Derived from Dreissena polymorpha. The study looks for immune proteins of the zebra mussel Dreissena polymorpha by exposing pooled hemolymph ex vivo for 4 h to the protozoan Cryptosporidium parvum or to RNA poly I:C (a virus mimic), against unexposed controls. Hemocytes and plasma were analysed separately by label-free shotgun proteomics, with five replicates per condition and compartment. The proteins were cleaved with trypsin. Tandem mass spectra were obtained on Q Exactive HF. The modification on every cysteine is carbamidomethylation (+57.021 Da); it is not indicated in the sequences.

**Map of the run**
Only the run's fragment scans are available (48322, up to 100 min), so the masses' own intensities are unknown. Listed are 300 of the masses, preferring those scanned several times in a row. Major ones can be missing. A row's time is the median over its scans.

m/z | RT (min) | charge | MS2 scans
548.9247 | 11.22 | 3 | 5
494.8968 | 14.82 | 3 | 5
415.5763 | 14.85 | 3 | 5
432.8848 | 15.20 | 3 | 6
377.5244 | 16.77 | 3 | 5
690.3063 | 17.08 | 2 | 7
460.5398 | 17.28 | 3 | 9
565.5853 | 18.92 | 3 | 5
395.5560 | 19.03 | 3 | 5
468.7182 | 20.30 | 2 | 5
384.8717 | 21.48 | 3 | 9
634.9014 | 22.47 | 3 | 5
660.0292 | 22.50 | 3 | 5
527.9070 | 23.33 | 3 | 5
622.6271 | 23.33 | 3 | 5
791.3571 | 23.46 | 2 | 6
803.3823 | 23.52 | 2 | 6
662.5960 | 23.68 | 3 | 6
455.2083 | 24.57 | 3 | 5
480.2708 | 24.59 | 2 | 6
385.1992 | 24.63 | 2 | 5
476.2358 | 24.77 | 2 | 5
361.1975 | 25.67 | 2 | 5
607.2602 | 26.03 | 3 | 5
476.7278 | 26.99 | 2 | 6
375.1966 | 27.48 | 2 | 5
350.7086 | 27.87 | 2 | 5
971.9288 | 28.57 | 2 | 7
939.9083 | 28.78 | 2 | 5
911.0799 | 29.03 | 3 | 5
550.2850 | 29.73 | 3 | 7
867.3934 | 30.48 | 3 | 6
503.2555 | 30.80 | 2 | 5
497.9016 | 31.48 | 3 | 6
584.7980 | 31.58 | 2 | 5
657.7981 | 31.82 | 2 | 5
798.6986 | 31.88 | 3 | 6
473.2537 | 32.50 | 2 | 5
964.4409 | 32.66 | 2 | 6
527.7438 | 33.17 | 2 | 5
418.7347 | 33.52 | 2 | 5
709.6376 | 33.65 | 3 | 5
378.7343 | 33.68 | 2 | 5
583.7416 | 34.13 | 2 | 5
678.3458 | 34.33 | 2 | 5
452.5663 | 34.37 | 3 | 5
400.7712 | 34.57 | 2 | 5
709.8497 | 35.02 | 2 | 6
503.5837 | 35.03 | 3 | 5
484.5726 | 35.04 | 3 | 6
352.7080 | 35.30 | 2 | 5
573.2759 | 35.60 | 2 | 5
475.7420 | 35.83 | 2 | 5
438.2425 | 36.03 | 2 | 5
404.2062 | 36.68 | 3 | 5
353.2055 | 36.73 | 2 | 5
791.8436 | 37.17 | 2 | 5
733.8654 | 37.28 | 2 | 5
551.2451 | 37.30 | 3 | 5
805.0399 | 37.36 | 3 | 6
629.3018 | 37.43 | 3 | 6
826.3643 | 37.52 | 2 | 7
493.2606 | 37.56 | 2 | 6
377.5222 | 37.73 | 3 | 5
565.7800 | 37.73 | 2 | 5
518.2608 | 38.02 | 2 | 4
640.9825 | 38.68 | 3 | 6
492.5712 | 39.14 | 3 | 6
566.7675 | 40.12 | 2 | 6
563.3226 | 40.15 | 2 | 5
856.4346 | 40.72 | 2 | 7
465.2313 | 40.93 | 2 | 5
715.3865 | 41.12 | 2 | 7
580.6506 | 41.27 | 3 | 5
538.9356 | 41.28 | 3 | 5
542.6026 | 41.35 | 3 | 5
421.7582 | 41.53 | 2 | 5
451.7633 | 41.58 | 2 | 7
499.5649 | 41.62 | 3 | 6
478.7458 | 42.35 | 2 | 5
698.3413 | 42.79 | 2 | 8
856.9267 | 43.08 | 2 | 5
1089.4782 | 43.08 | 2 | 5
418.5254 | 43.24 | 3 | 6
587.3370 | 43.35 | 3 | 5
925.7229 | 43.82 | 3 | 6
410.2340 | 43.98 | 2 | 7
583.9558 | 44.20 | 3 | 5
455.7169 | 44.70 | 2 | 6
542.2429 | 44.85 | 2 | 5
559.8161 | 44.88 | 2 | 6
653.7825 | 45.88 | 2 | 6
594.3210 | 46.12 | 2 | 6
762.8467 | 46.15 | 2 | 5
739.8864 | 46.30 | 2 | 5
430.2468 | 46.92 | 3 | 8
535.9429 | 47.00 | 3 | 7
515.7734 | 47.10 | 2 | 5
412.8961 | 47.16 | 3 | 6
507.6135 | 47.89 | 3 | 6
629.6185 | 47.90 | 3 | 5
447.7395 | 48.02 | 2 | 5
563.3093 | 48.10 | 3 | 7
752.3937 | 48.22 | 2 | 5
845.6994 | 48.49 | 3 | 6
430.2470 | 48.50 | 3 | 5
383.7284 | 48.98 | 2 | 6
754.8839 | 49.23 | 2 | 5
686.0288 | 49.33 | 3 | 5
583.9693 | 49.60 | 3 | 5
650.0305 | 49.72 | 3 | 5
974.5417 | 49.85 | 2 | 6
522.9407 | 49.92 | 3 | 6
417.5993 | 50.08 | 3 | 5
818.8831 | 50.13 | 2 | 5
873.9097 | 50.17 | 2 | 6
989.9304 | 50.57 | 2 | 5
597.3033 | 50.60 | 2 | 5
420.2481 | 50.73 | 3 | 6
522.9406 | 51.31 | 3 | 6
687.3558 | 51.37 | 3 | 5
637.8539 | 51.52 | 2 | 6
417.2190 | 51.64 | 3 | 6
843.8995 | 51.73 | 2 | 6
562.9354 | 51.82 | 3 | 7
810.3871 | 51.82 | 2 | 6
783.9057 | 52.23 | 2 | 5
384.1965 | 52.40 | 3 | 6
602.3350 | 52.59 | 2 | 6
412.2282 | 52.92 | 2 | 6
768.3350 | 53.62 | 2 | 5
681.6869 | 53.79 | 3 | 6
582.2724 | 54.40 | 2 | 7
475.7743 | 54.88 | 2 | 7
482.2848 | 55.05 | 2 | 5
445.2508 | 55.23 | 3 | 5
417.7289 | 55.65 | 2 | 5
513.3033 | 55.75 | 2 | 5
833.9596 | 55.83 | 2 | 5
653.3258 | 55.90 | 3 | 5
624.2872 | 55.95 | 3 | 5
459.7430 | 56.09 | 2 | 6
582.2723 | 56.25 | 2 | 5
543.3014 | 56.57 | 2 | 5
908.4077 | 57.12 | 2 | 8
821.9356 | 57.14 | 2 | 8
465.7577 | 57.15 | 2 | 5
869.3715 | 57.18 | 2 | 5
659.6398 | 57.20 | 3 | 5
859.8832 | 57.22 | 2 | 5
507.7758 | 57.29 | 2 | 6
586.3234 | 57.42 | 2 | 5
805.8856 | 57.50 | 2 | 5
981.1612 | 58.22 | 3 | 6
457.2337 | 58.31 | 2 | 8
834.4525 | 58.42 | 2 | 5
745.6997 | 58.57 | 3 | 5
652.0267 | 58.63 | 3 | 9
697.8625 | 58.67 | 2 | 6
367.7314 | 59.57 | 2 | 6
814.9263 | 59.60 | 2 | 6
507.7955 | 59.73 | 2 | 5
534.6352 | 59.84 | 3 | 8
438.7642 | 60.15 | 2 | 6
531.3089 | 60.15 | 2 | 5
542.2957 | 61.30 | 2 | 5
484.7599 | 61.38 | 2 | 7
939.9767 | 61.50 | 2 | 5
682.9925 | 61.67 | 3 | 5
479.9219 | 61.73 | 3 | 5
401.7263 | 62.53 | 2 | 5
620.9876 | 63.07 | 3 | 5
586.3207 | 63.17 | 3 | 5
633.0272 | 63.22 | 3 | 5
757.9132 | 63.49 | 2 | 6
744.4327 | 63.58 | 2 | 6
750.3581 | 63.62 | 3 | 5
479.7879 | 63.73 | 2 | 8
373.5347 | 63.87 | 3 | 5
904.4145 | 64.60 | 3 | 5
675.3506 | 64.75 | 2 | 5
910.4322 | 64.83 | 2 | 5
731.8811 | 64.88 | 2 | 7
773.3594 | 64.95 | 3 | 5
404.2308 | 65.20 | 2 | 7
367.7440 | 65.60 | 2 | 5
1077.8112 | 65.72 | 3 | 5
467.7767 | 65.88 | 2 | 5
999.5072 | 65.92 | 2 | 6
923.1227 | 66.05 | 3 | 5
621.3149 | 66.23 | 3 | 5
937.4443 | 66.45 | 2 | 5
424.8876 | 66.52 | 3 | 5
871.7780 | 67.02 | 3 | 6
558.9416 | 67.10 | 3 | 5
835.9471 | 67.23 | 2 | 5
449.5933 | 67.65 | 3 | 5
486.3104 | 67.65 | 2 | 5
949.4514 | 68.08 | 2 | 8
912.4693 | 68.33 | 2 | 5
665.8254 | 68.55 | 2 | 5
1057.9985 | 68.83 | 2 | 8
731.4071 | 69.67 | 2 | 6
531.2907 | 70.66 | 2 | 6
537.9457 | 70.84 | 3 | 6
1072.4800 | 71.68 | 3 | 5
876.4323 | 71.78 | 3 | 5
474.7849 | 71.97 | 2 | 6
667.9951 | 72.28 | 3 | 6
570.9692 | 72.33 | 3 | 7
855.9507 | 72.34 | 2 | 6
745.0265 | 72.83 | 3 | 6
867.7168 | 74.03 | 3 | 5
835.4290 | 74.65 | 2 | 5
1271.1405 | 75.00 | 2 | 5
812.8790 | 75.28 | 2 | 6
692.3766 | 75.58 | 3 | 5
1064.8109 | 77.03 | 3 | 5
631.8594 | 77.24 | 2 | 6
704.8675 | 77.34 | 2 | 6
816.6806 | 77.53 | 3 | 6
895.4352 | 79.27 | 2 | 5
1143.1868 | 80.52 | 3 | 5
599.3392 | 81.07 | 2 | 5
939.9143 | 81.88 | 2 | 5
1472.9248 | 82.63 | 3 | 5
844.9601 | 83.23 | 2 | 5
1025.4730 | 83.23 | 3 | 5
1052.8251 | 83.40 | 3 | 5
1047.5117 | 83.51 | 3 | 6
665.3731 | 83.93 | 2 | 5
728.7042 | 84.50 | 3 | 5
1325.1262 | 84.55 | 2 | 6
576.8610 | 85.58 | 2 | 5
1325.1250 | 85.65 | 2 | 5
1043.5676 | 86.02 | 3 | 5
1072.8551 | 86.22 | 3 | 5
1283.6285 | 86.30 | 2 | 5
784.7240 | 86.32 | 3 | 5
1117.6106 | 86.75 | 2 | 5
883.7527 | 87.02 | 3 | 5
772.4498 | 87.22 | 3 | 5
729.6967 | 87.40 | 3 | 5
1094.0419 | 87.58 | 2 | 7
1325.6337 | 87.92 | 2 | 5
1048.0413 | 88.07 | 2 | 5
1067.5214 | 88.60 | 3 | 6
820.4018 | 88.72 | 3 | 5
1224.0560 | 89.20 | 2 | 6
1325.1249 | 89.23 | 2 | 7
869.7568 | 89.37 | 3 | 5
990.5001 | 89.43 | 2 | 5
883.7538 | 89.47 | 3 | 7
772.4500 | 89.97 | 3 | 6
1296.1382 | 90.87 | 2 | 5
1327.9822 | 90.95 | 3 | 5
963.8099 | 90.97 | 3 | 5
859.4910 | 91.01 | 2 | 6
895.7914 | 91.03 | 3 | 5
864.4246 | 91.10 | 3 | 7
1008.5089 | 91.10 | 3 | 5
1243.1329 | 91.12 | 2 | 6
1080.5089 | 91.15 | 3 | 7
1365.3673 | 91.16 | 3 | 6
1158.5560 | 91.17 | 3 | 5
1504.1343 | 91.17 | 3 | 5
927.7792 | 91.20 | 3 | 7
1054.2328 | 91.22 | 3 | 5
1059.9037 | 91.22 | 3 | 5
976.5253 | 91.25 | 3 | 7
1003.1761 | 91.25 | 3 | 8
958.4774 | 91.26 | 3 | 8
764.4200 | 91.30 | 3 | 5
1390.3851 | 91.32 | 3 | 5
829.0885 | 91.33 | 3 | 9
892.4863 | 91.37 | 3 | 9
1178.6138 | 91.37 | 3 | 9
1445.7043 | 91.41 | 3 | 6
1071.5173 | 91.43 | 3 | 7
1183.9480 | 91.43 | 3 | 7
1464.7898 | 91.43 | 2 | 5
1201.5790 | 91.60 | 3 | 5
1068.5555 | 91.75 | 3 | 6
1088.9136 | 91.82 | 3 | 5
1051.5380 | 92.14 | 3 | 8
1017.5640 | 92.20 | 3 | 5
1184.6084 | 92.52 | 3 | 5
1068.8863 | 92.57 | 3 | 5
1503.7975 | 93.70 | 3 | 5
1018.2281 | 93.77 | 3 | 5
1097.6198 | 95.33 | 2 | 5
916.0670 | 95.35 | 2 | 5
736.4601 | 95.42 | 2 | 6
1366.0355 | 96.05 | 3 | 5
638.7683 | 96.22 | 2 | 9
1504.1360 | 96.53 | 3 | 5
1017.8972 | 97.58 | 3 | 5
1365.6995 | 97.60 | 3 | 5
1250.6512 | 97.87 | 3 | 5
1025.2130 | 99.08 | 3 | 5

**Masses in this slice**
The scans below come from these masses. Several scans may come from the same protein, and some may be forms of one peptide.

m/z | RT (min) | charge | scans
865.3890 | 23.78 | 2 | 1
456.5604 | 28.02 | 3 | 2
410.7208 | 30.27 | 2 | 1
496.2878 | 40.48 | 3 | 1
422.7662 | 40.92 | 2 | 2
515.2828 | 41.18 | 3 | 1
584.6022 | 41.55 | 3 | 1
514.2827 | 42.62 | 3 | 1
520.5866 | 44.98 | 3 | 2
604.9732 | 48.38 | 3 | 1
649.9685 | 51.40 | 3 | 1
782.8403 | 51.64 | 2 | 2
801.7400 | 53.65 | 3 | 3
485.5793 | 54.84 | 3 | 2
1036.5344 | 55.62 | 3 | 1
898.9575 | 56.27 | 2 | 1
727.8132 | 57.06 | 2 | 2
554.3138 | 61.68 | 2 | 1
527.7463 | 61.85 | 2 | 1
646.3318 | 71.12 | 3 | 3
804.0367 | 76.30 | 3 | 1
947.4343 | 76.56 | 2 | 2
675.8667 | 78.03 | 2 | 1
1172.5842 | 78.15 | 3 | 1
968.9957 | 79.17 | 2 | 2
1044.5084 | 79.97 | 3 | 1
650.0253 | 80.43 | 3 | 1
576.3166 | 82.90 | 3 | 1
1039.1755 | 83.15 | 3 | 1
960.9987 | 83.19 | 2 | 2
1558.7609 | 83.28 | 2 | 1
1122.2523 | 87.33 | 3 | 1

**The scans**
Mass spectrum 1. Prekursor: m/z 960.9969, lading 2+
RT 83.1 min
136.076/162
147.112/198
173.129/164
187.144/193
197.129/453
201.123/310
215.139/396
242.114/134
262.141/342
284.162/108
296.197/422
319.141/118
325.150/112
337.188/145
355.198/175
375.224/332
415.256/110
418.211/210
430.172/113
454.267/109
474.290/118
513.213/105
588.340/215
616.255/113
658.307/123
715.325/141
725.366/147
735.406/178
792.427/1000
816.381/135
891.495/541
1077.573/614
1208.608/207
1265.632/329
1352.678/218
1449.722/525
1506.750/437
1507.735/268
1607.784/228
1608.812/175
Assignment: LTVTGPSGMWVGFNVIDK (prob. 0.99)
Assignments: {"147.112": "y1+", "173.129": "int TV-CO", "187.144": "a2+", "197.129": "b2-H2O+", "201.123": "int TV", "215.139": "b2+", "242.114": "int GPS", "262.141": "y2+", "296.197": "b3-H2O+", "319.141": "int GFN", "355.198": "int VTGP", "375.224": "y3+", "415.256": "b4+", "418.211": "int VGFN", "454.267": "b5-H2O+", "474.290": "y4+", "588.340": "y5+", "658.307": "int PSGMWV", "725.366": "y13++", "735.406": "y6+", "792.427": "y7+", "891.495": "y8+", "1077.573": "y9+", "1208.608": "y10+", "1265.632": "y11+", "1352.678": "y12+", "1449.722": "y13+", "1506.750": "y14+", "1607.784": "y15+"}

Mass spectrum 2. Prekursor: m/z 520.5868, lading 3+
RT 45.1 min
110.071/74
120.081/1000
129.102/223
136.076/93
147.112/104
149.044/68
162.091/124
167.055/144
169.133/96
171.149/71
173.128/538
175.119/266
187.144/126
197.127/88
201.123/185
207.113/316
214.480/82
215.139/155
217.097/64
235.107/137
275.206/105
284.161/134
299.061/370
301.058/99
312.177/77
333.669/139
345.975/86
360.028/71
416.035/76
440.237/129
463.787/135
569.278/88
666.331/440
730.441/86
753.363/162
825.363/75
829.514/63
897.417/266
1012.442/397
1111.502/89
Assignment: FSLTVDGSSPEQHR (prob. 0.99)
Assignments: {"110.071": "immonium H", "120.081": "immonium F", "173.128": "int SL-CO", "175.119": "y1+", "187.144": "int LT-CO", "197.127": "int LT-H2O", "201.123": "int SL", "207.113": "a2+", "215.139": "int LT", "217.097": "b2-H2O+", "235.107": "b2+", "312.177": "y2+", "333.669": "y5++", "440.237": "y3+", "569.278": "y4+", "666.331": "y5+", "753.363": "y6+", "897.417": "y8+", "1012.442": "y9+", "1111.502": "y10+"}

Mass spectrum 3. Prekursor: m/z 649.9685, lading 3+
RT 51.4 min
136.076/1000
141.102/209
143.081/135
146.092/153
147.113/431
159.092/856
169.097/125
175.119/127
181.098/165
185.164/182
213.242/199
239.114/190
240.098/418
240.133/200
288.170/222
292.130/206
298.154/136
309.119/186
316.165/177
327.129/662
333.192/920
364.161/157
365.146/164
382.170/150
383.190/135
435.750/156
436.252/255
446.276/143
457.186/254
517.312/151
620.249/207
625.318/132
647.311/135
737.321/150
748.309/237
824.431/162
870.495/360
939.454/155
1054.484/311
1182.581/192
Assignment: QQSMYQKDDGSYAIWK (prob. 0.99)
Assignments: {"136.076": "immonium Y", "147.113": "y1+", "159.092": "immonium W", "239.114": "b2-H2O+", "240.098": "b2-NH3+", "292.130": "int YQ", "316.165": "a3+", "327.129": "b3-NH3+", "333.192": "y2+", "446.276": "y3+", "457.186": "b4-H2O+", "517.312": "y4+", "620.249": "b5-H2O+", "647.311": "y11-NH3++", "748.309": "b6-H2O+", "824.431": "y7+", "939.454": "y8+", "1054.484": "y9+", "1182.581": "y10+"}

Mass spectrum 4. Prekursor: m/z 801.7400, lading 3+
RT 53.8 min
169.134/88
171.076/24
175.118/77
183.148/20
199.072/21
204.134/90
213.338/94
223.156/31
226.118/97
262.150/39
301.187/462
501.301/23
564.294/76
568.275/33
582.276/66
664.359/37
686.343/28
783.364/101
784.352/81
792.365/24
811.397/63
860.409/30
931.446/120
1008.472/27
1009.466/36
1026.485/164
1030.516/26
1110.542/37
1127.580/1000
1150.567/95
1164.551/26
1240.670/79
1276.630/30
Assignment: TNKDGYYLAHIPVANQNLESR (prob. 0.90)
Assignments: {"175.118": "y1+", "199.072": "b2-NH3+", "262.150": "y2+", "564.294": "y10++", "582.276": "b10++", "860.409": "y7+", "931.446": "y8+", "1008.472": "b9-H2O+", "1009.466": "b9-NH3+", "1026.485": "b9+", "1030.516": "y9+", "1110.542": "y10-NH3+", "1127.580": "y10+", "1240.670": "y11+", "1276.630": "b11+"}

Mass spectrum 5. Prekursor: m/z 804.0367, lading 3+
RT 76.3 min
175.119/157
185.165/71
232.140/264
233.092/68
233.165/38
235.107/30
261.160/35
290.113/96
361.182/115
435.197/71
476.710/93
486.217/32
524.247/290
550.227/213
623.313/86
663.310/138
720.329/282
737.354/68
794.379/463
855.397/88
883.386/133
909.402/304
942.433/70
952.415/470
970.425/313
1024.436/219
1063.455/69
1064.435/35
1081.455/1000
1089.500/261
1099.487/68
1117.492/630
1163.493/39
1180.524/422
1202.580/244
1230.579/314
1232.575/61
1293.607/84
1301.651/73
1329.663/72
Assignment: RYDDIGYSFLVGDDGNVYEGR (prob. 0.99)
Assignments: {"175.119": "y1+", "232.140": "y2+", "233.165": "int FL-CO", "235.107": "int SF", "261.160": "int FL", "361.182": "y3+", "435.197": "b3+", "476.710": "b8-H2O++", "524.247": "y4+", "550.227": "b4+", "623.313": "y5+", "663.310": "b5+", "720.329": "b6+", "737.354": "y6+", "794.379": "y7+", "855.397": "a7+", "883.386": "b7+", "909.402": "y8+", "942.433": "a8+", "952.415": "b8-H2O+", "970.425": "b8+", "1024.436": "y9+", "1063.455": "y10-H2O+", "1064.435": "y10-NH3+", "1081.455": "y10+", "1089.500": "a9+", "1099.487": "b9-H2O+", "1117.492": "b9+", "1163.493": "y11-NH3+", "1180.524": "y11+", "1202.580": "a10+", "1230.579": "b10+", "1293.607": "y12+", "1301.651": "a11+", "1329.663": "b11+"}

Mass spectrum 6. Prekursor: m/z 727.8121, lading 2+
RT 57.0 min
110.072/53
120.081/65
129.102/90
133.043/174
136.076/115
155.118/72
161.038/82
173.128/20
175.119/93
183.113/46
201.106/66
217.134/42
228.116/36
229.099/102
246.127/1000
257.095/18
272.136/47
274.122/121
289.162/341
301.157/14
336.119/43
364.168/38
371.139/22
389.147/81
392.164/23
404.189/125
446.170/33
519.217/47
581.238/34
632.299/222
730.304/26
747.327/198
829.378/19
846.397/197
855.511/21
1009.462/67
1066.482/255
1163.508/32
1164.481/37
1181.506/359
Assignment: CIDGYVDLDDNR (prob. 0.99)
Assignments: {"133.043": "a1+", "136.076": "immonium Y", "175.119": "y1+", "246.127": "a2+", "272.136": "y2-NH3+", "274.122": "b2+", "289.162": "y2+", "336.119": "int DGY", "371.139": "b3-H2O+", "389.147": "b3+", "404.189": "y3+", "446.170": "b4+", "519.217": "y4+", "632.299": "y5+", "730.304": "y6-NH3+", "747.327": "y6+", "846.397": "y7+", "1009.462": "y8+", "1066.482": "y9+", "1164.481": "y10-NH3+", "1181.506": "y10+"}

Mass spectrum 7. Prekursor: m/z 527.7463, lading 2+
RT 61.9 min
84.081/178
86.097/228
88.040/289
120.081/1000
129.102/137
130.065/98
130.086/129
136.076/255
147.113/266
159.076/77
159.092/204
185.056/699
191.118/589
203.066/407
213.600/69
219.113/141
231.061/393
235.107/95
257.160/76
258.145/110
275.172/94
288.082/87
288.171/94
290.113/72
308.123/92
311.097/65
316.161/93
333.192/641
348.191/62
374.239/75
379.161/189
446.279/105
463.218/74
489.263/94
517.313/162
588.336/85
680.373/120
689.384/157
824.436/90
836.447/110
Compared with scan 3, this peptide measures about 893.41 Da lighter. The peaks in common include that scan's y1+, y2+, y3+, y4+ and y7+.
Assignment: DDGSYAIWK (prob. 0.99)
Assignments: {"84.081": "immonium K-NH3", "86.097": "immonium L/I", "88.040": "a1+", "129.102": "y1-H2O+", "130.086": "y1-NH3+", "136.076": "immonium Y", "147.113": "y1+", "159.092": "immonium W", "203.066": "a2+", "231.061": "b2+", "235.107": "int YA", "288.082": "b3+", "290.113": "int GSY-H2O", "308.123": "int GSY", "316.161": "y2-NH3+", "333.192": "y2+", "348.191": "int YAI", "379.161": "int GSYA", "446.279": "y3+", "517.313": "y4+", "680.373": "y5+", "824.436": "y7+"}

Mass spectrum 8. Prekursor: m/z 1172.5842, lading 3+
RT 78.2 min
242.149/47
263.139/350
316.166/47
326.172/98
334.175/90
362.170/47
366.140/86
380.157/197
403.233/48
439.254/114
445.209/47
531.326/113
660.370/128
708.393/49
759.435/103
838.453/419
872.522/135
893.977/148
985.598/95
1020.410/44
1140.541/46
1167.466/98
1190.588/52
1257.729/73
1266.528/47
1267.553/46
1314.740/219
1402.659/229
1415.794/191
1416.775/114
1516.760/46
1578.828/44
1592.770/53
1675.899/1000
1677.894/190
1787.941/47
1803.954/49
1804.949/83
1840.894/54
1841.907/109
Assignment: VYAPAFENCATEM(ox)VLQPYTGGSQILVEKVER (prob. 0.90)
Assignments: {"242.149": "int LQ", "263.139": "b2+", "316.166": "b3-H2O+", "334.175": "b3+", "362.170": "int PYT", "403.233": "y3+", "445.209": "int PAFE", "531.326": "y4+", "660.370": "y5+", "708.393": "y13++", "759.435": "y6+", "838.453": "y15++", "872.522": "y7+", "893.977": "y16-NH3++", "985.598": "y8+", "1257.729": "y11+", "1314.740": "y12+", "1415.794": "y13+", "1578.828": "y14+", "1675.899": "y15+", "1803.954": "y16+", "1804.949": "y16+ iso1"}

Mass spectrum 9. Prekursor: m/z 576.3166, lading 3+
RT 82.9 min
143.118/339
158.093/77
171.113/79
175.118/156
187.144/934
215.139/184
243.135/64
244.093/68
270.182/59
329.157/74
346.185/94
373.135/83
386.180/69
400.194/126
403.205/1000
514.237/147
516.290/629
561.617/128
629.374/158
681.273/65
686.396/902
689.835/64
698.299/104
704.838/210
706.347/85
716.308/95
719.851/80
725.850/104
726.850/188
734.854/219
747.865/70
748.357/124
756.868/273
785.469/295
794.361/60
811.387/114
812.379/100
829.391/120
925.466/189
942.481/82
Assignment: LENEETLLVGILGNGR (prob. 0.99)
Assignments: {"143.118": "int GI-CO", "158.093": "y1-NH3+", "171.113": "int GI", "175.118": "y1+", "215.139": "a2+", "243.135": "b2+", "244.093": "int EN", "270.182": "int LVG", "329.157": "y3-NH3+", "346.185": "y3+", "373.135": "int ENE", "386.180": "y4-NH3+", "403.205": "y4+", "516.290": "y5+", "629.374": "y6+", "686.396": "y7+", "698.299": "b6-H2O+", "716.308": "b6+", "785.469": "y8+", "811.387": "b7-H2O+", "812.379": "b7-NH3+", "829.391": "b7+", "925.466": "b8-NH3+", "942.481": "b8+"}

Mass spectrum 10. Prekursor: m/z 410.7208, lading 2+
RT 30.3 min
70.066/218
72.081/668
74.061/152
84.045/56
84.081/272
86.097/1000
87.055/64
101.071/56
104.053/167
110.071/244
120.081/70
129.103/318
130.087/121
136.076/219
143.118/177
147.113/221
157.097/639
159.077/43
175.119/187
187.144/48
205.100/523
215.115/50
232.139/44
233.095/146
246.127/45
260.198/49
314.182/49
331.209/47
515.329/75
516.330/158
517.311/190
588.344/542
Assignment: TMASVVGR (prob. 0.90)
Assignments: {"72.081": "immonium V", "74.061": "a1+", "104.053": "immonium M", "129.103": "int VG-CO", "157.097": "int VG", "159.077": "int AS", "175.119": "y1+", "205.100": "a2+", "215.115": "y2-NH3+", "232.139": "y2+", "233.095": "b2+", "314.182": "y3-NH3+", "331.209": "y3+", "517.311": "y5+", "588.344": "y6+"}

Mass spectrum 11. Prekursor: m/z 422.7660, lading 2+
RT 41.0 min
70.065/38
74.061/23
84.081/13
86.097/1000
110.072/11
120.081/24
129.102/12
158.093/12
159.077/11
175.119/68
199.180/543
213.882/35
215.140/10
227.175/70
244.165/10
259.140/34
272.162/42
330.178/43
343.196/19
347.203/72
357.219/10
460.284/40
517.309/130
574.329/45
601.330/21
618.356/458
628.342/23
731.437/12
Assignment: IITGIATR (prob. 0.99)
Assignments: {"74.061": "immonium T", "86.097": "immonium L/I", "158.093": "y1-NH3+", "159.077": "int TG", "175.119": "y1+", "199.180": "a2+", "215.140": "int IT", "227.175": "b2+", "259.140": "y2-NH3+", "272.162": "int ITG", "330.178": "y3-NH3+", "343.196": "int TGIA", "347.203": "y3+", "357.219": "y7-H2O++", "460.284": "y4+", "517.309": "y5+", "601.330": "y6-NH3+", "618.356": "y6+", "731.437": "y7+"}

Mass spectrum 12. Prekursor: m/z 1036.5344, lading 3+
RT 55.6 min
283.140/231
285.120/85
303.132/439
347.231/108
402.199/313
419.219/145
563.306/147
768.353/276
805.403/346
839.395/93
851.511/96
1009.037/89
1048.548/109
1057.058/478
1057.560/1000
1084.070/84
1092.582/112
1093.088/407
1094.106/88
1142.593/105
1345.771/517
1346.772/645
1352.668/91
Assignment: SSQVYQEVAPGQLEQDPVGRPIGHLSGQK at M+3 (prob. 0.55); alternatively something else (prob. 0.45)
Assignments: {"283.140": "int PGQ", "285.120": "b3-H2O+", "303.132": "b3+", "402.199": "b4+", "419.219": "y4+", "1048.548": "y20-NH3++", "1057.058": "y20++", "1057.560": "y20++ iso1", "1084.070": "y21-NH3++", "1092.582": "y21++", "1093.088": "y21++ iso1", "1345.771": "y13+", "1346.772": "y13+ iso1"}

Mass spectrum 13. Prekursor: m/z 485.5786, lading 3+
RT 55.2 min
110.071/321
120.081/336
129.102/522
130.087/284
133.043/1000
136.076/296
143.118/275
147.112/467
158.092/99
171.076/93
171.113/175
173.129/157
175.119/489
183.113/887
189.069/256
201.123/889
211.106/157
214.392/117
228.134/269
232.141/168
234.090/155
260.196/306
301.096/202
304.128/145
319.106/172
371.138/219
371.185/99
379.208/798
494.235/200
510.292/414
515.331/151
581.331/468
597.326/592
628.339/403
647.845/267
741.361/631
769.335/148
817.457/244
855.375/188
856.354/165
Assignment: CTGYRPILDGFR (prob. 0.99)
Assignments: {"120.081": "immonium F", "133.043": "a1+", "136.076": "immonium Y", "158.092": "y1-NH3+", "175.119": "y1+", "234.090": "a2+", "301.096": "b3-H2O+", "319.106": "b3+", "379.208": "y3+", "494.235": "y4+", "597.326": "y10++", "647.845": "y11++", "817.457": "y7+"}

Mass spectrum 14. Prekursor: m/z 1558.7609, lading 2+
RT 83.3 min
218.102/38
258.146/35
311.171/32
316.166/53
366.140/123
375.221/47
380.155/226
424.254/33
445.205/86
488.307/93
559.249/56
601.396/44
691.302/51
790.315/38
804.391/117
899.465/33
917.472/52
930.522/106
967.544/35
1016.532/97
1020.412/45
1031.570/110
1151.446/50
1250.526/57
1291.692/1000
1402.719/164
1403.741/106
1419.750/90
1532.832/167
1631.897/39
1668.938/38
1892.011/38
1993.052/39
Assignment: VYAPAFENCATEMVLQPYTGGSQILVEK at M+1 (prob. 0.85); alternatively something else (prob. 0.15)
Assignments: {"258.146": "y2-H2O+", "316.166": "b3-H2O+", "375.221": "y3+", "445.205": "int PAFE", "488.307": "y4+", "559.249": "int PAFEN", "601.396": "y5+", "930.522": "y9+", "1031.570": "y10+", "1291.692": "y12+", "1402.719": "y13-NH3+", "1419.750": "y13+", "1532.832": "y14+", "1631.897": "y15+", "1892.011": "y17+", "1993.052": "y18+"}

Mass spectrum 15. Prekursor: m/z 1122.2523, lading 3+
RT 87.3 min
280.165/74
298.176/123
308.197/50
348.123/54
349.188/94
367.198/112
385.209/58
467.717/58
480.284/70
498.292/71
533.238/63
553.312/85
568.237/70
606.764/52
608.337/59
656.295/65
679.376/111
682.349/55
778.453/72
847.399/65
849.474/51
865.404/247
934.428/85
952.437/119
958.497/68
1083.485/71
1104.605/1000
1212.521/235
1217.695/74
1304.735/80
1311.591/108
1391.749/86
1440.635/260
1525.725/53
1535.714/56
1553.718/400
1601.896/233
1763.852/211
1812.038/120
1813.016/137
Assignment: HLDDSPTVSMEVELPLPLSSLPGTAVANAYIK (prob. 0.99)
Assignments: {"280.165": "int PTV-H2O", "298.176": "int PTV", "308.197": "int PLP", "348.123": "int SME", "385.209": "int SPTV", "467.717": "b9-H2O++", "498.292": "int PLSSL", "533.238": "b10-H2O++", "568.237": "b5+", "606.764": "b11++", "608.337": "y5+", "656.295": "b12++", "679.376": "y6+", "778.453": "y7+", "847.399": "b8-H2O+", "849.474": "y8+", "865.404": "b8+", "934.428": "b9-H2O+", "952.437": "b9+", "1083.485": "b10+", "1104.605": "y11+", "1212.521": "b11+", "1217.695": "y12+", "1304.735": "y13+", "1311.591": "b12+", "1391.749": "y14+", "1440.635": "b13+", "1525.725": "a14+", "1535.714": "b14-H2O+", "1553.718": "b14+", "1601.896": "y16+", "1763.852": "b16+", "1812.038": "y18+"}

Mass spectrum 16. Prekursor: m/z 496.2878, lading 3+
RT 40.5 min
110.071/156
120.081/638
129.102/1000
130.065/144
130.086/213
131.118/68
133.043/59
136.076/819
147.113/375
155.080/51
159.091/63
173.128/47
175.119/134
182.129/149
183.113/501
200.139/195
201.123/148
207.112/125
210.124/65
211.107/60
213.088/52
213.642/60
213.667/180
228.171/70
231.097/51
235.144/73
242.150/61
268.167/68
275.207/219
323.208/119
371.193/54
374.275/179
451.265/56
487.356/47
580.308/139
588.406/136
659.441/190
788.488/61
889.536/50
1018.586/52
Assignment: QVLQETEATIVKK (prob. 0.99)
Assignments: {"129.102": "y1-H2O+", "130.086": "y1-NH3+", "147.113": "y1+", "200.139": "a2+", "210.124": "b2-H2O+", "211.107": "b2-NH3+", "275.207": "y2+", "323.208": "b3-H2O+", "371.193": "int LQE", "374.275": "y3+", "451.265": "b4-H2O+", "487.356": "y4+", "580.308": "b5-H2O+", "588.406": "y5+", "659.441": "y6+", "788.488": "y7+", "889.536": "y8+", "1018.586": "y9+"}

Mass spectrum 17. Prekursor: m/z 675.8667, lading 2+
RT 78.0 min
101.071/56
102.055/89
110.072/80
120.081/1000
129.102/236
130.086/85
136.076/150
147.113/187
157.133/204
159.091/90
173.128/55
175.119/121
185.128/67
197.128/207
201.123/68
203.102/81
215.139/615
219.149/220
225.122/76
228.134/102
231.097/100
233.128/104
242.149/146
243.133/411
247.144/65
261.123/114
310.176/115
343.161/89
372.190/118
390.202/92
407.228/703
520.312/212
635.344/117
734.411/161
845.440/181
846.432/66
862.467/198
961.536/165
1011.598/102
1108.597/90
Assignment: ELFVQVDLPYK (prob. 0.99)
Assignments: {"101.071": "immonium Q", "102.055": "a1+", "120.081": "immonium F", "129.102": "y1-H2O+", "130.086": "y1-NH3+", "136.076": "immonium Y", "147.113": "y1+", "215.139": "a2+", "219.149": "int FV-CO", "225.122": "b2-H2O+", "228.134": "int VQ", "233.128": "int PY-CO", "243.133": "b2+", "247.144": "int FV", "261.123": "int PY", "310.176": "y2+", "343.161": "int QVD", "372.190": "b3-H2O+", "390.202": "b3+", "407.228": "y3+", "520.312": "y4+", "635.344": "y5+", "734.411": "y6+", "845.440": "y7-NH3+", "862.467": "y7+", "961.536": "y8+", "1108.597": "y9+"}

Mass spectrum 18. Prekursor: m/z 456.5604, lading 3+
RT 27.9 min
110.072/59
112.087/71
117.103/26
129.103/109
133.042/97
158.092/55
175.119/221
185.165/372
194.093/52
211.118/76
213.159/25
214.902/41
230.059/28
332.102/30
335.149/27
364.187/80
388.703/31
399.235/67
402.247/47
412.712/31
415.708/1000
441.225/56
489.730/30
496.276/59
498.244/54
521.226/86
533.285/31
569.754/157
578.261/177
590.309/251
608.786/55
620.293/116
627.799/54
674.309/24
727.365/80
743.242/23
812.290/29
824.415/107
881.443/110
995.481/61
Assignment: LVCNGPHGMQVR (prob. 0.99)
Assignments: {"110.072": "immonium H", "112.087": "immonium R-NH3", "133.042": "immonium C(cam)", "158.092": "y1-NH3+", "175.119": "y1+", "185.165": "a2+", "213.159": "b2+", "332.102": "int CNG", "364.187": "y6++", "402.247": "y3+", "412.712": "y7++", "441.225": "y8++", "489.730": "y9-NH3++", "498.244": "y9++", "533.285": "y4+", "569.754": "y10-NH3++", "578.261": "y10++", "590.309": "y5+", "627.799": "y11++", "727.365": "y6+", "824.415": "y7+", "881.443": "y8+", "995.481": "y9+"}

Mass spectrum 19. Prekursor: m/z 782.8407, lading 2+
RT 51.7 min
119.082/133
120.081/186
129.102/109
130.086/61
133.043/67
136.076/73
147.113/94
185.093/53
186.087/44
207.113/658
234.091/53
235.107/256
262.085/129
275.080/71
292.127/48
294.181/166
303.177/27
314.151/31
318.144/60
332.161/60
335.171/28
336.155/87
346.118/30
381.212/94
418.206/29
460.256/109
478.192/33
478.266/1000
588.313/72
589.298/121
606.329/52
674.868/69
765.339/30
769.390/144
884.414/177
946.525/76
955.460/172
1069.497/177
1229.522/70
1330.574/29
Assignment: SFTCNADYQPSFK (prob. 0.99)
Assignments: {"120.081": "immonium F", "129.102": "y1-H2O+", "130.086": "y1-NH3+", "133.043": "immonium C(cam)", "136.076": "immonium Y", "147.113": "y1+", "185.093": "int PS", "186.087": "int NA", "207.113": "a2+", "234.091": "int TC-CO", "235.107": "b2+", "262.085": "int TC", "275.080": "int CN", "292.127": "int YQ", "294.181": "y2+", "314.151": "int PSF-H2O", "318.144": "b3-H2O+", "332.161": "int PSF", "336.155": "b3+", "346.118": "int CNA", "381.212": "y3+", "460.256": "y4-H2O+", "478.192": "int ADYQ", "478.266": "y4+", "588.313": "y5-H2O+", "589.298": "y5-NH3+", "606.329": "y5+", "769.390": "y6+", "884.414": "y7+", "955.460": "y8+", "1069.497": "y9+", "1229.522": "y10+", "1330.574": "y11+"}

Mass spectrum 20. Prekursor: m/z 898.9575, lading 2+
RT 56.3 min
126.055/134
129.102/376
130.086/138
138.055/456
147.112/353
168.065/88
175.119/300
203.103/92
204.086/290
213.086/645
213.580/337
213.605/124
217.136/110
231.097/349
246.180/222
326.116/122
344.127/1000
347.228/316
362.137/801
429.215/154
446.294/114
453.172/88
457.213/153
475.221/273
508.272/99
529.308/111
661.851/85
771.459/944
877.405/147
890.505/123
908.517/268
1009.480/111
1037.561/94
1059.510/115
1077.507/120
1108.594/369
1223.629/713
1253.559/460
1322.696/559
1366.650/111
Assignment: ETMIVDAEHPVEVTVK (prob. 0.99)
Assignments: {"129.102": "y1-H2O+", "130.086": "y1-NH3+", "147.112": "y1+", "203.103": "a2+", "213.086": "b2-H2O+", "231.097": "b2+", "246.180": "y2+", "344.127": "b3-H2O+", "347.228": "y3+", "362.137": "b3+", "446.294": "y4+", "453.172": "int DAEH", "457.213": "b4-H2O+", "475.221": "b4+", "661.851": "y12++", "771.459": "y7+", "890.505": "y8-H2O+", "908.517": "y8+", "1037.561": "y9+", "1108.594": "y10+", "1223.629": "y11+", "1322.696": "y12+"}

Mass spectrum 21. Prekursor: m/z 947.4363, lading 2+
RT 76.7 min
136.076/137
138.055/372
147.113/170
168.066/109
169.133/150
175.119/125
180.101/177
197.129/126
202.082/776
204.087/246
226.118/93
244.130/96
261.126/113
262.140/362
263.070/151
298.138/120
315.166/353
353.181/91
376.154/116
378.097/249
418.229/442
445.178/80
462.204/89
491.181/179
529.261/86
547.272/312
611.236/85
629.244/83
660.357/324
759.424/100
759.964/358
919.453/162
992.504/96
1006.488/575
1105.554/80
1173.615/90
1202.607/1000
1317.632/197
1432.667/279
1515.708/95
Assignment: SNLM(ox)DDPVSCVLEGVDK (prob. 0.99)
Assignments: {"147.113": "y1+", "169.133": "int PV-CO", "197.129": "int PV", "202.082": "b2+", "244.130": "y2-H2O+", "261.126": "int LM(ox)", "262.140": "y2+", "263.070": "int M(ox)D", "298.138": "b3-NH3+", "315.166": "b3+", "376.154": "int LM(ox)D", "378.097": "int M(ox)DD", "418.229": "y4+", "445.178": "b4-NH3+", "462.204": "b4+", "491.181": "int LM(ox)DD", "529.261": "y5-H2O+", "547.272": "y5+", "660.357": "y6+", "759.424": "y7+", "919.453": "y8+", "1006.488": "y9+", "1105.554": "y10+", "1202.607": "y11+", "1317.632": "y12+", "1432.667": "y13+", "1515.708": "y14-CH4SO+"}

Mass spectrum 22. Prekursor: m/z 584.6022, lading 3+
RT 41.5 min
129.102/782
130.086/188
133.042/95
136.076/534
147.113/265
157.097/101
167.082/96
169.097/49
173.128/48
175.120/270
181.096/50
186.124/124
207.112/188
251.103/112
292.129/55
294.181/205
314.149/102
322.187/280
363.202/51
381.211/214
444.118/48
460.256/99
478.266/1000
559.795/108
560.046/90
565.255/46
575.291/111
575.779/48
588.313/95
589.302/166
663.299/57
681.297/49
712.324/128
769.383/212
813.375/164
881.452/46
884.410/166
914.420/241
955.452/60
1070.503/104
Assignment: GKSFTCNADYQPSFK at M+2 (prob. 0.98)
Assignments: {"129.102": "y1-H2O+", "130.086": "y1-NH3+", "133.042": "immonium C(cam)", "136.076": "immonium Y", "147.113": "y1+", "169.097": "b2-NH3+", "186.124": "b2+", "292.129": "int YQ", "294.181": "y2+", "363.202": "y3-H2O+", "381.211": "y3+", "460.256": "y4-H2O+", "478.266": "y4+", "588.313": "y5-H2O+", "589.302": "y5-NH3+", "663.299": "b6-H2O+", "681.297": "b6+", "769.383": "y6+", "884.410": "y7+", "955.452": "y8+"}

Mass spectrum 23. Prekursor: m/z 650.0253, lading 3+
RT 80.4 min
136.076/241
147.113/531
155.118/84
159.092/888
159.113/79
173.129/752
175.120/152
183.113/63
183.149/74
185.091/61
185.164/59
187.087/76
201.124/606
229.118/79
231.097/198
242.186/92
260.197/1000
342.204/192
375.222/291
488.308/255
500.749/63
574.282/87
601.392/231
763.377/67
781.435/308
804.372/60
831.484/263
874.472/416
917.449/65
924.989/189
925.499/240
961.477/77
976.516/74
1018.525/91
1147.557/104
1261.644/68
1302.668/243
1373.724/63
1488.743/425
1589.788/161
Assignment: VTWYRPNSLTELLDLK (prob. 0.99)
Assignments: {"136.076": "immonium Y", "147.113": "y1+", "159.092": "immonium W", "173.129": "a2+", "183.113": "b2-H2O+", "201.124": "b2+", "229.118": "int LD", "231.097": "int TE", "242.186": "y2-H2O+", "260.197": "y2+", "342.204": "int LLD", "375.222": "y3+", "488.308": "y4+", "601.392": "y5+", "781.435": "y13++", "831.484": "y7+", "874.472": "y14++", "924.989": "y15++", "925.499": "y15++ iso1"}

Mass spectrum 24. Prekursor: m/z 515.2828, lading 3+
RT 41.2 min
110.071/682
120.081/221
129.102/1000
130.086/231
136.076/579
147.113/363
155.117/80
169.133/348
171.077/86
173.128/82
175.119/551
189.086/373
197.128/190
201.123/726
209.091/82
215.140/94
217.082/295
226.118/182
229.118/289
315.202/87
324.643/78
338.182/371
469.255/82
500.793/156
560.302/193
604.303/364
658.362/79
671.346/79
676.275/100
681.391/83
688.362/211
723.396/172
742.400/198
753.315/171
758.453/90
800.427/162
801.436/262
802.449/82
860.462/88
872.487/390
Assignment: VEDSLKAIQAENVK (prob. 0.99)
Assignments: {"129.102": "y1-H2O+", "130.086": "y1-NH3+", "147.113": "y1+", "201.123": "a2+", "229.118": "b2+", "500.793": "y9++", "560.302": "y5+", "658.362": "y12++", "688.362": "y6+", "801.436": "y7+", "872.487": "y8+"}

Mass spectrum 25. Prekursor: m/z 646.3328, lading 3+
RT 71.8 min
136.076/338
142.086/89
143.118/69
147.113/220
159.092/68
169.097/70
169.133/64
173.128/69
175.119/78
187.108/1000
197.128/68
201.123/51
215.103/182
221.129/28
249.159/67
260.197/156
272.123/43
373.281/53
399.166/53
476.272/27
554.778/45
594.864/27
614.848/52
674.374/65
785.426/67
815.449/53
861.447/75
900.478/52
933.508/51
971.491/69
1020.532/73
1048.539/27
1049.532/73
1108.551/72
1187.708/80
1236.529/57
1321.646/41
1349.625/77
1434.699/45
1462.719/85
Assignment: DVSGTECPGDRLYILIK at M+1 (prob. 0.90)
Assignments: {"136.076": "immonium Y", "147.113": "y1+", "187.108": "a2+", "215.103": "b2+", "260.197": "y2+", "373.281": "y3+", "674.374": "y11++", "861.447": "y15++", "1187.708": "y10+"}

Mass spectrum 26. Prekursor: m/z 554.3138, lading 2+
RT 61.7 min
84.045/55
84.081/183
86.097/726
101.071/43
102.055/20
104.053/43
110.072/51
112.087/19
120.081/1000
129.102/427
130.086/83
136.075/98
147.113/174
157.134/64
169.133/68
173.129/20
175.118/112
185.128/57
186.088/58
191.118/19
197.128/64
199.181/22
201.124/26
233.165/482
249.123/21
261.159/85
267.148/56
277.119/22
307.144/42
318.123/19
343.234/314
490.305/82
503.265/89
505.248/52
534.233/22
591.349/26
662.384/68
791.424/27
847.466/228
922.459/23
Assignment: FLGQATFPVK (prob. 0.99)
Assignments: {"84.045": "immonium Q-NH3", "84.081": "immonium K-NH3", "86.097": "immonium L/I", "101.071": "immonium Q", "120.081": "immonium F", "129.102": "y1-H2O+", "130.086": "y1-NH3+", "147.113": "y1+", "169.133": "int PV-CO", "186.088": "int GQ", "197.128": "int PV", "233.165": "a2+", "249.123": "int TF", "261.159": "b2+", "343.234": "y3+", "490.305": "y4+", "591.349": "y5+", "662.384": "y6+", "847.466": "y8+"}

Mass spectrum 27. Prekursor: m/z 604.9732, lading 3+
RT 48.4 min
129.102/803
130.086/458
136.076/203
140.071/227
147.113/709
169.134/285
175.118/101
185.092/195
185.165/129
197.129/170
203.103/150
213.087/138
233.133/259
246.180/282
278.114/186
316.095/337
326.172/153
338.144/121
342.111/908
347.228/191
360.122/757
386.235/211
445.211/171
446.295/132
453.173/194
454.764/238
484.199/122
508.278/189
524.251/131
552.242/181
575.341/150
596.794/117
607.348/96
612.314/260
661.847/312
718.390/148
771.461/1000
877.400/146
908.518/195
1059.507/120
Compared with scan 20, the neutral mass is about 16.00 Da heavier. Shared peaks include that scan's y1+, y2+, y3+, y4+, y7+, y8+ and y12++.
Assignment: ETM(ox)IVDAEHPVEVTVK (prob. 0.99)
Assignments: {"129.102": "y1-H2O+", "130.086": "y1-NH3+", "147.113": "y1+", "169.134": "int PV-CO", "197.129": "int PV", "203.103": "a2+", "213.087": "b2-H2O+", "246.180": "y2+", "326.172": "int PVE", "338.144": "int AEH", "347.228": "y3+", "360.122": "b3-H2O+", "386.235": "y7++", "446.295": "y4+", "453.173": "int DAEH", "454.764": "y8++", "575.341": "y5+", "612.314": "y11++", "661.847": "y12++", "718.390": "y13++", "771.461": "y7+", "908.518": "y8+"}

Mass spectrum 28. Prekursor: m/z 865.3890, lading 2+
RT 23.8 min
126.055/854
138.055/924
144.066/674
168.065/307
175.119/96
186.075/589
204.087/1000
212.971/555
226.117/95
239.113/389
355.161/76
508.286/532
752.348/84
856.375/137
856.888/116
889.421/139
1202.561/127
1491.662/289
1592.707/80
Assignment: HTGTMNAQHEDYGIR (prob. 0.99)
Assignments: {"175.119": "y1+", "239.113": "b2+", "508.286": "y4+", "752.348": "y6+", "856.375": "precursor-H2O++", "889.421": "y7+", "1202.561": "y10+", "1491.662": "y13+", "1592.707": "y14+"}

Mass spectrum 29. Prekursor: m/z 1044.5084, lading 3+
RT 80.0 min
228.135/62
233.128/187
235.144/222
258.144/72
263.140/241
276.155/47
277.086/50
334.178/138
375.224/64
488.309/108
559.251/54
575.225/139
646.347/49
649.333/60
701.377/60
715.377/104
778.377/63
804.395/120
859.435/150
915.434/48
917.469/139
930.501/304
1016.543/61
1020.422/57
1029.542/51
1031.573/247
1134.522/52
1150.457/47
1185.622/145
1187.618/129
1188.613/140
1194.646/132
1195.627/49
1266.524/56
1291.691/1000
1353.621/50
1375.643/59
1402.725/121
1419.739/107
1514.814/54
Against scan 8, this peptide measures about 384.23 Da lighter. Recurring here: that scan's b2+ and b3+. Moved by the same mass, divided by the ion's charge: scan 8's y13+ to 1031.573 (y10+ here), y15+ to 1291.691 (y12+ here), y15++ to 646.347 (y12++ here), y16+ to 1419.739 (y13+ here).
Assignment: VYAPAFENCATEM(ox)VLQPYTGGSQILVEK (prob. 0.90)
Assignments: {"235.144": "a2+", "258.144": "y2-H2O+", "263.140": "b2+", "276.155": "y2+", "277.086": "int EM(ox)", "334.178": "b3+", "375.224": "y3+", "488.309": "y4+", "559.251": "int PAFEN", "646.347": "y12++", "649.333": "b6+", "701.377": "y13-H2O++", "778.377": "b7+", "1031.573": "y10+", "1194.646": "y11+", "1291.691": "y12+", "1402.725": "y13-NH3+", "1419.739": "y13+", "1514.814": "y14-H2O+"}

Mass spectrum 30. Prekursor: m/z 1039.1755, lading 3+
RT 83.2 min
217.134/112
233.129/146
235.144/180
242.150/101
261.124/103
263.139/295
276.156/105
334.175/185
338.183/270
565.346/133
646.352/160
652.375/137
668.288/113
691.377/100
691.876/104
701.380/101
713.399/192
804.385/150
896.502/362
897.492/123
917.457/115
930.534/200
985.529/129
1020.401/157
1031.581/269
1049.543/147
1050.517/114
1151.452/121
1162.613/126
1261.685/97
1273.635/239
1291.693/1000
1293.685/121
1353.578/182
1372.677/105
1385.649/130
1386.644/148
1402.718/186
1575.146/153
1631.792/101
Against scan 29, the neutral mass is about 16.00 Da lighter. Shared peaks include that scan's b2+, b3+, y2+, y10+, y12+ and y12++.
Assignment: VYAPAFENCATEMVLQPYTGGSQILVEK (prob. 0.90)
Assignments: {"233.129": "int PY-CO", "235.144": "a2+", "242.150": "int LQ", "261.124": "int PY", "263.139": "b2+", "276.156": "y2+", "334.175": "b3+", "646.352": "y12++", "701.380": "y13-H2O++", "930.534": "y9+", "1031.581": "y10+", "1291.693": "y12+", "1353.578": "b12+", "1402.718": "y13-NH3+"}

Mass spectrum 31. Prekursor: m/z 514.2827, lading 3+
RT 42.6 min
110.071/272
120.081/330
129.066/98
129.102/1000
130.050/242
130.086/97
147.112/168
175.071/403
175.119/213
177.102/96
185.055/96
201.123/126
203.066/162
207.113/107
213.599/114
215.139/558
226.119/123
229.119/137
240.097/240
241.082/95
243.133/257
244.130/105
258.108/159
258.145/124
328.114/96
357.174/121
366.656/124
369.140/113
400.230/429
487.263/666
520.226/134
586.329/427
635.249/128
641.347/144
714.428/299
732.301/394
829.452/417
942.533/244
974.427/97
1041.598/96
Assignment: unassigned

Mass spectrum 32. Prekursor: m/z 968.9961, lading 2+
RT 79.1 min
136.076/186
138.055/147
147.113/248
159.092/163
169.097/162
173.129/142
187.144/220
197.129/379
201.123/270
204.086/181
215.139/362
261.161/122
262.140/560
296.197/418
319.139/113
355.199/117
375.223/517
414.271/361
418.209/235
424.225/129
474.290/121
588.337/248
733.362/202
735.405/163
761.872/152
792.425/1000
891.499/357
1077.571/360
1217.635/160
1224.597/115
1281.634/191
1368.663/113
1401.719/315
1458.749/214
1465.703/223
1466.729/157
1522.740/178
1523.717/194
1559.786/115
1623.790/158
Relative to scan 1, this peptide measures about 16.00 Da heavier. Shared peaks include that scan's y2+, y3+, y4+, y5+, y6+, y7+, y8+ and y9+. Moved by the same mass, divided by the ion's charge: scan 1's y10+ to 1224.597, y11+ to 1281.634, y12+ to 1368.663, y13+ to 1465.703, y13++ to 733.362.
Assignment: LTVTGPSGM(ox)WVGFNVIDK (prob. 0.99)
Assignments: {"147.113": "y1+", "159.092": "immonium W", "173.129": "int TV-CO", "187.144": "a2+", "197.129": "b2-H2O+", "201.123": "int TV", "215.139": "b2+", "262.140": "y2+", "296.197": "b3-H2O+", "319.139": "int GFN", "355.199": "int VTGP", "375.223": "y3+", "418.209": "int VGFN", "474.290": "y4+", "588.337": "y5+", "733.362": "y13++", "735.405": "y6+", "761.872": "y14++", "792.425": "y7+", "891.499": "y8+", "1077.571": "y9+", "1217.635": "y11-CH4SO+", "1224.597": "y10+", "1281.634": "y11+", "1368.663": "y12+", "1401.719": "y13-CH4SO+", "1465.703": "y13+", "1522.740": "y14+", "1559.786": "y15-CH4SO+", "1623.790": "y15+"}

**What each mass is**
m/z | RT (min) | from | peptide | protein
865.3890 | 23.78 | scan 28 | HTGTMNAQHEDYGIR | Complement component C3 (A0A9D4H4B5)
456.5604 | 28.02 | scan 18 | LVCNGPHGMQVR | Complement component C3 (A0A9D4H4B5)
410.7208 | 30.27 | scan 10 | TMASVVGR | Xanthine dehydrogenase (A0A9D4LLS0)
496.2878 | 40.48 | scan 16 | QVLQETEATIVKK | Phosphoinositide phospholipase C (A0A9D4E3A2)
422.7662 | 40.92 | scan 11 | IITGIATR | Uncharacterized protein (A0A9D4FQL9)
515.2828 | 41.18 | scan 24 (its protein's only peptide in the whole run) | VEDSLKAIQAENVK | Uncharacterized protein (A0A9D4GIL1) (rests on one peptide)
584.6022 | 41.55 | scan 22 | GKSFTCNADYQPSFK at M+2 | Uncharacterized protein (A0A9D4FQL9)
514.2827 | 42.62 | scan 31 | unknown | -
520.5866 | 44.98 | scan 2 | FSLTVDGSSPEQHR | Complement component C3 (A0A9D4H4B5)
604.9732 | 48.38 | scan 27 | ETM(ox)IVDAEHPVEVTVK | Complement component C3 (A0A9D4H4B5)
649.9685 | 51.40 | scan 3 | QQSMYQKDDGSYAIWK | Complement component C3 (A0A9D4H4B5)
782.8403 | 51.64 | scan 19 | SFTCNADYQPSFK | Uncharacterized protein (A0A9D4FQL9)
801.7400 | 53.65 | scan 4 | TNKDGYYLAHIPVANQNLESR | Complement component C3 (A0A9D4H4B5)
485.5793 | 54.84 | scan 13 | CTGYRPILDGFR | Xanthine dehydrogenase (A0A9D4LLS0)
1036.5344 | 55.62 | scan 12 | SSQVYQEVAPGQLEQDPVGRPIGHLSGQK at M+3 (uncertain) | Xanthine dehydrogenase (A0A9D4LLS0), if the peptide is right
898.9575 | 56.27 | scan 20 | ETMIVDAEHPVEVTVK | Complement component C3 (A0A9D4H4B5)
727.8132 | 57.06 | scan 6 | CIDGYVDLDDNR | Uncharacterized protein (A0A9D4FQL9)
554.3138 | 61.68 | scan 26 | FLGQATFPVK | Phosphoinositide phospholipase C (A0A9D4E3A2)
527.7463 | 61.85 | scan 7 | DDGSYAIWK | Complement component C3 (A0A9D4H4B5)
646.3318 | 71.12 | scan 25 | DVSGTECPGDRLYILIK at M+1 | Peptidoglycan-recognition protein (A0A9D3YWQ1)
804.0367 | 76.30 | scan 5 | RYDDIGYSFLVGDDGNVYEGR | Peptidoglycan-recognition protein (A0A9D3YWQ1)
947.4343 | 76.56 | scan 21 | SNLM(ox)DDPVSCVLEGVDK | Complement component C3 (A0A9D4H4B5)
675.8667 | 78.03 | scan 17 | ELFVQVDLPYK | Complement component C3 (A0A9D4H4B5)
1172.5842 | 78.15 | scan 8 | VYAPAFENCATEM(ox)VLQPYTGGSQILVEKVER | Complement component C3 (A0A9D4H4B5)
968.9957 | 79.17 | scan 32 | LTVTGPSGM(ox)WVGFNVIDK | Complement component C3 (A0A9D4H4B5)
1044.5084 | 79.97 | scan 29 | VYAPAFENCATEM(ox)VLQPYTGGSQILVEK | Complement component C3 (A0A9D4H4B5)
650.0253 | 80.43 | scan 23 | VTWYRPNSLTELLDLK | Xanthine dehydrogenase (A0A9D4LLS0)
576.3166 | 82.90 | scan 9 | LENEETLLVGILGNGR | Complement component C3 (A0A9D4H4B5)
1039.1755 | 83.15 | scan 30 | VYAPAFENCATEMVLQPYTGGSQILVEK | Complement component C3 (A0A9D4H4B5)
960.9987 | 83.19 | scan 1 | LTVTGPSGMWVGFNVIDK | Complement component C3 (A0A9D4H4B5)
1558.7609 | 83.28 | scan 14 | VYAPAFENCATEMVLQPYTGGSQILVEK at M+1 | Complement component C3 (A0A9D4H4B5)
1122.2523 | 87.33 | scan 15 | HLDDSPTVSMEVELPLPLSSLPGTAVANAYIK | Complement component C3 (A0A9D4H4B5)

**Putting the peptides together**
- Scans 1, 2, 3, 4, 7, 8, 9, 14, 15, 17, 18, 20, 21, 27, 28, 29, 30 and 32: 14 peptides of Complement component C3 (DPMN_128616, A0A9D4H4B5). These scans cover residues 31-46, 65-80, 105-116, 386-420, 424-454, 561-578, 821-831, 963-1011, 1039-1053 and 1062-1077 of its 1083 residues.
- Scans 5 and 25: 2 peptides of Peptidoglycan-recognition protein (DPMN_065851, A0A9D3YWQ1). These scans cover residues 122-142 and 206-222 of its 233 residues.
- Scans 6, 11, 19 and 22: 4 peptides of Uncharacterized protein (DPMN_153821, A0A9D4FQL9). These scans cover residues 219-230, 406-420 and 782-789 of its 873 residues.
- Scans 10, 13 and 23: 3 peptides of Xanthine dehydrogenase (DPMN_101836, A0A9D4LLS0). These scans cover residues 175-186, 256-271 and 492-499 of its 1013 residues. Scan 12 may belong here too.
- Scans 16 and 26: 2 peptides of Phosphoinositide phospholipase C (DPMN_174370, A0A9D4E3A2). These scans cover residues 266-275 and 350-362 of its 369 residues.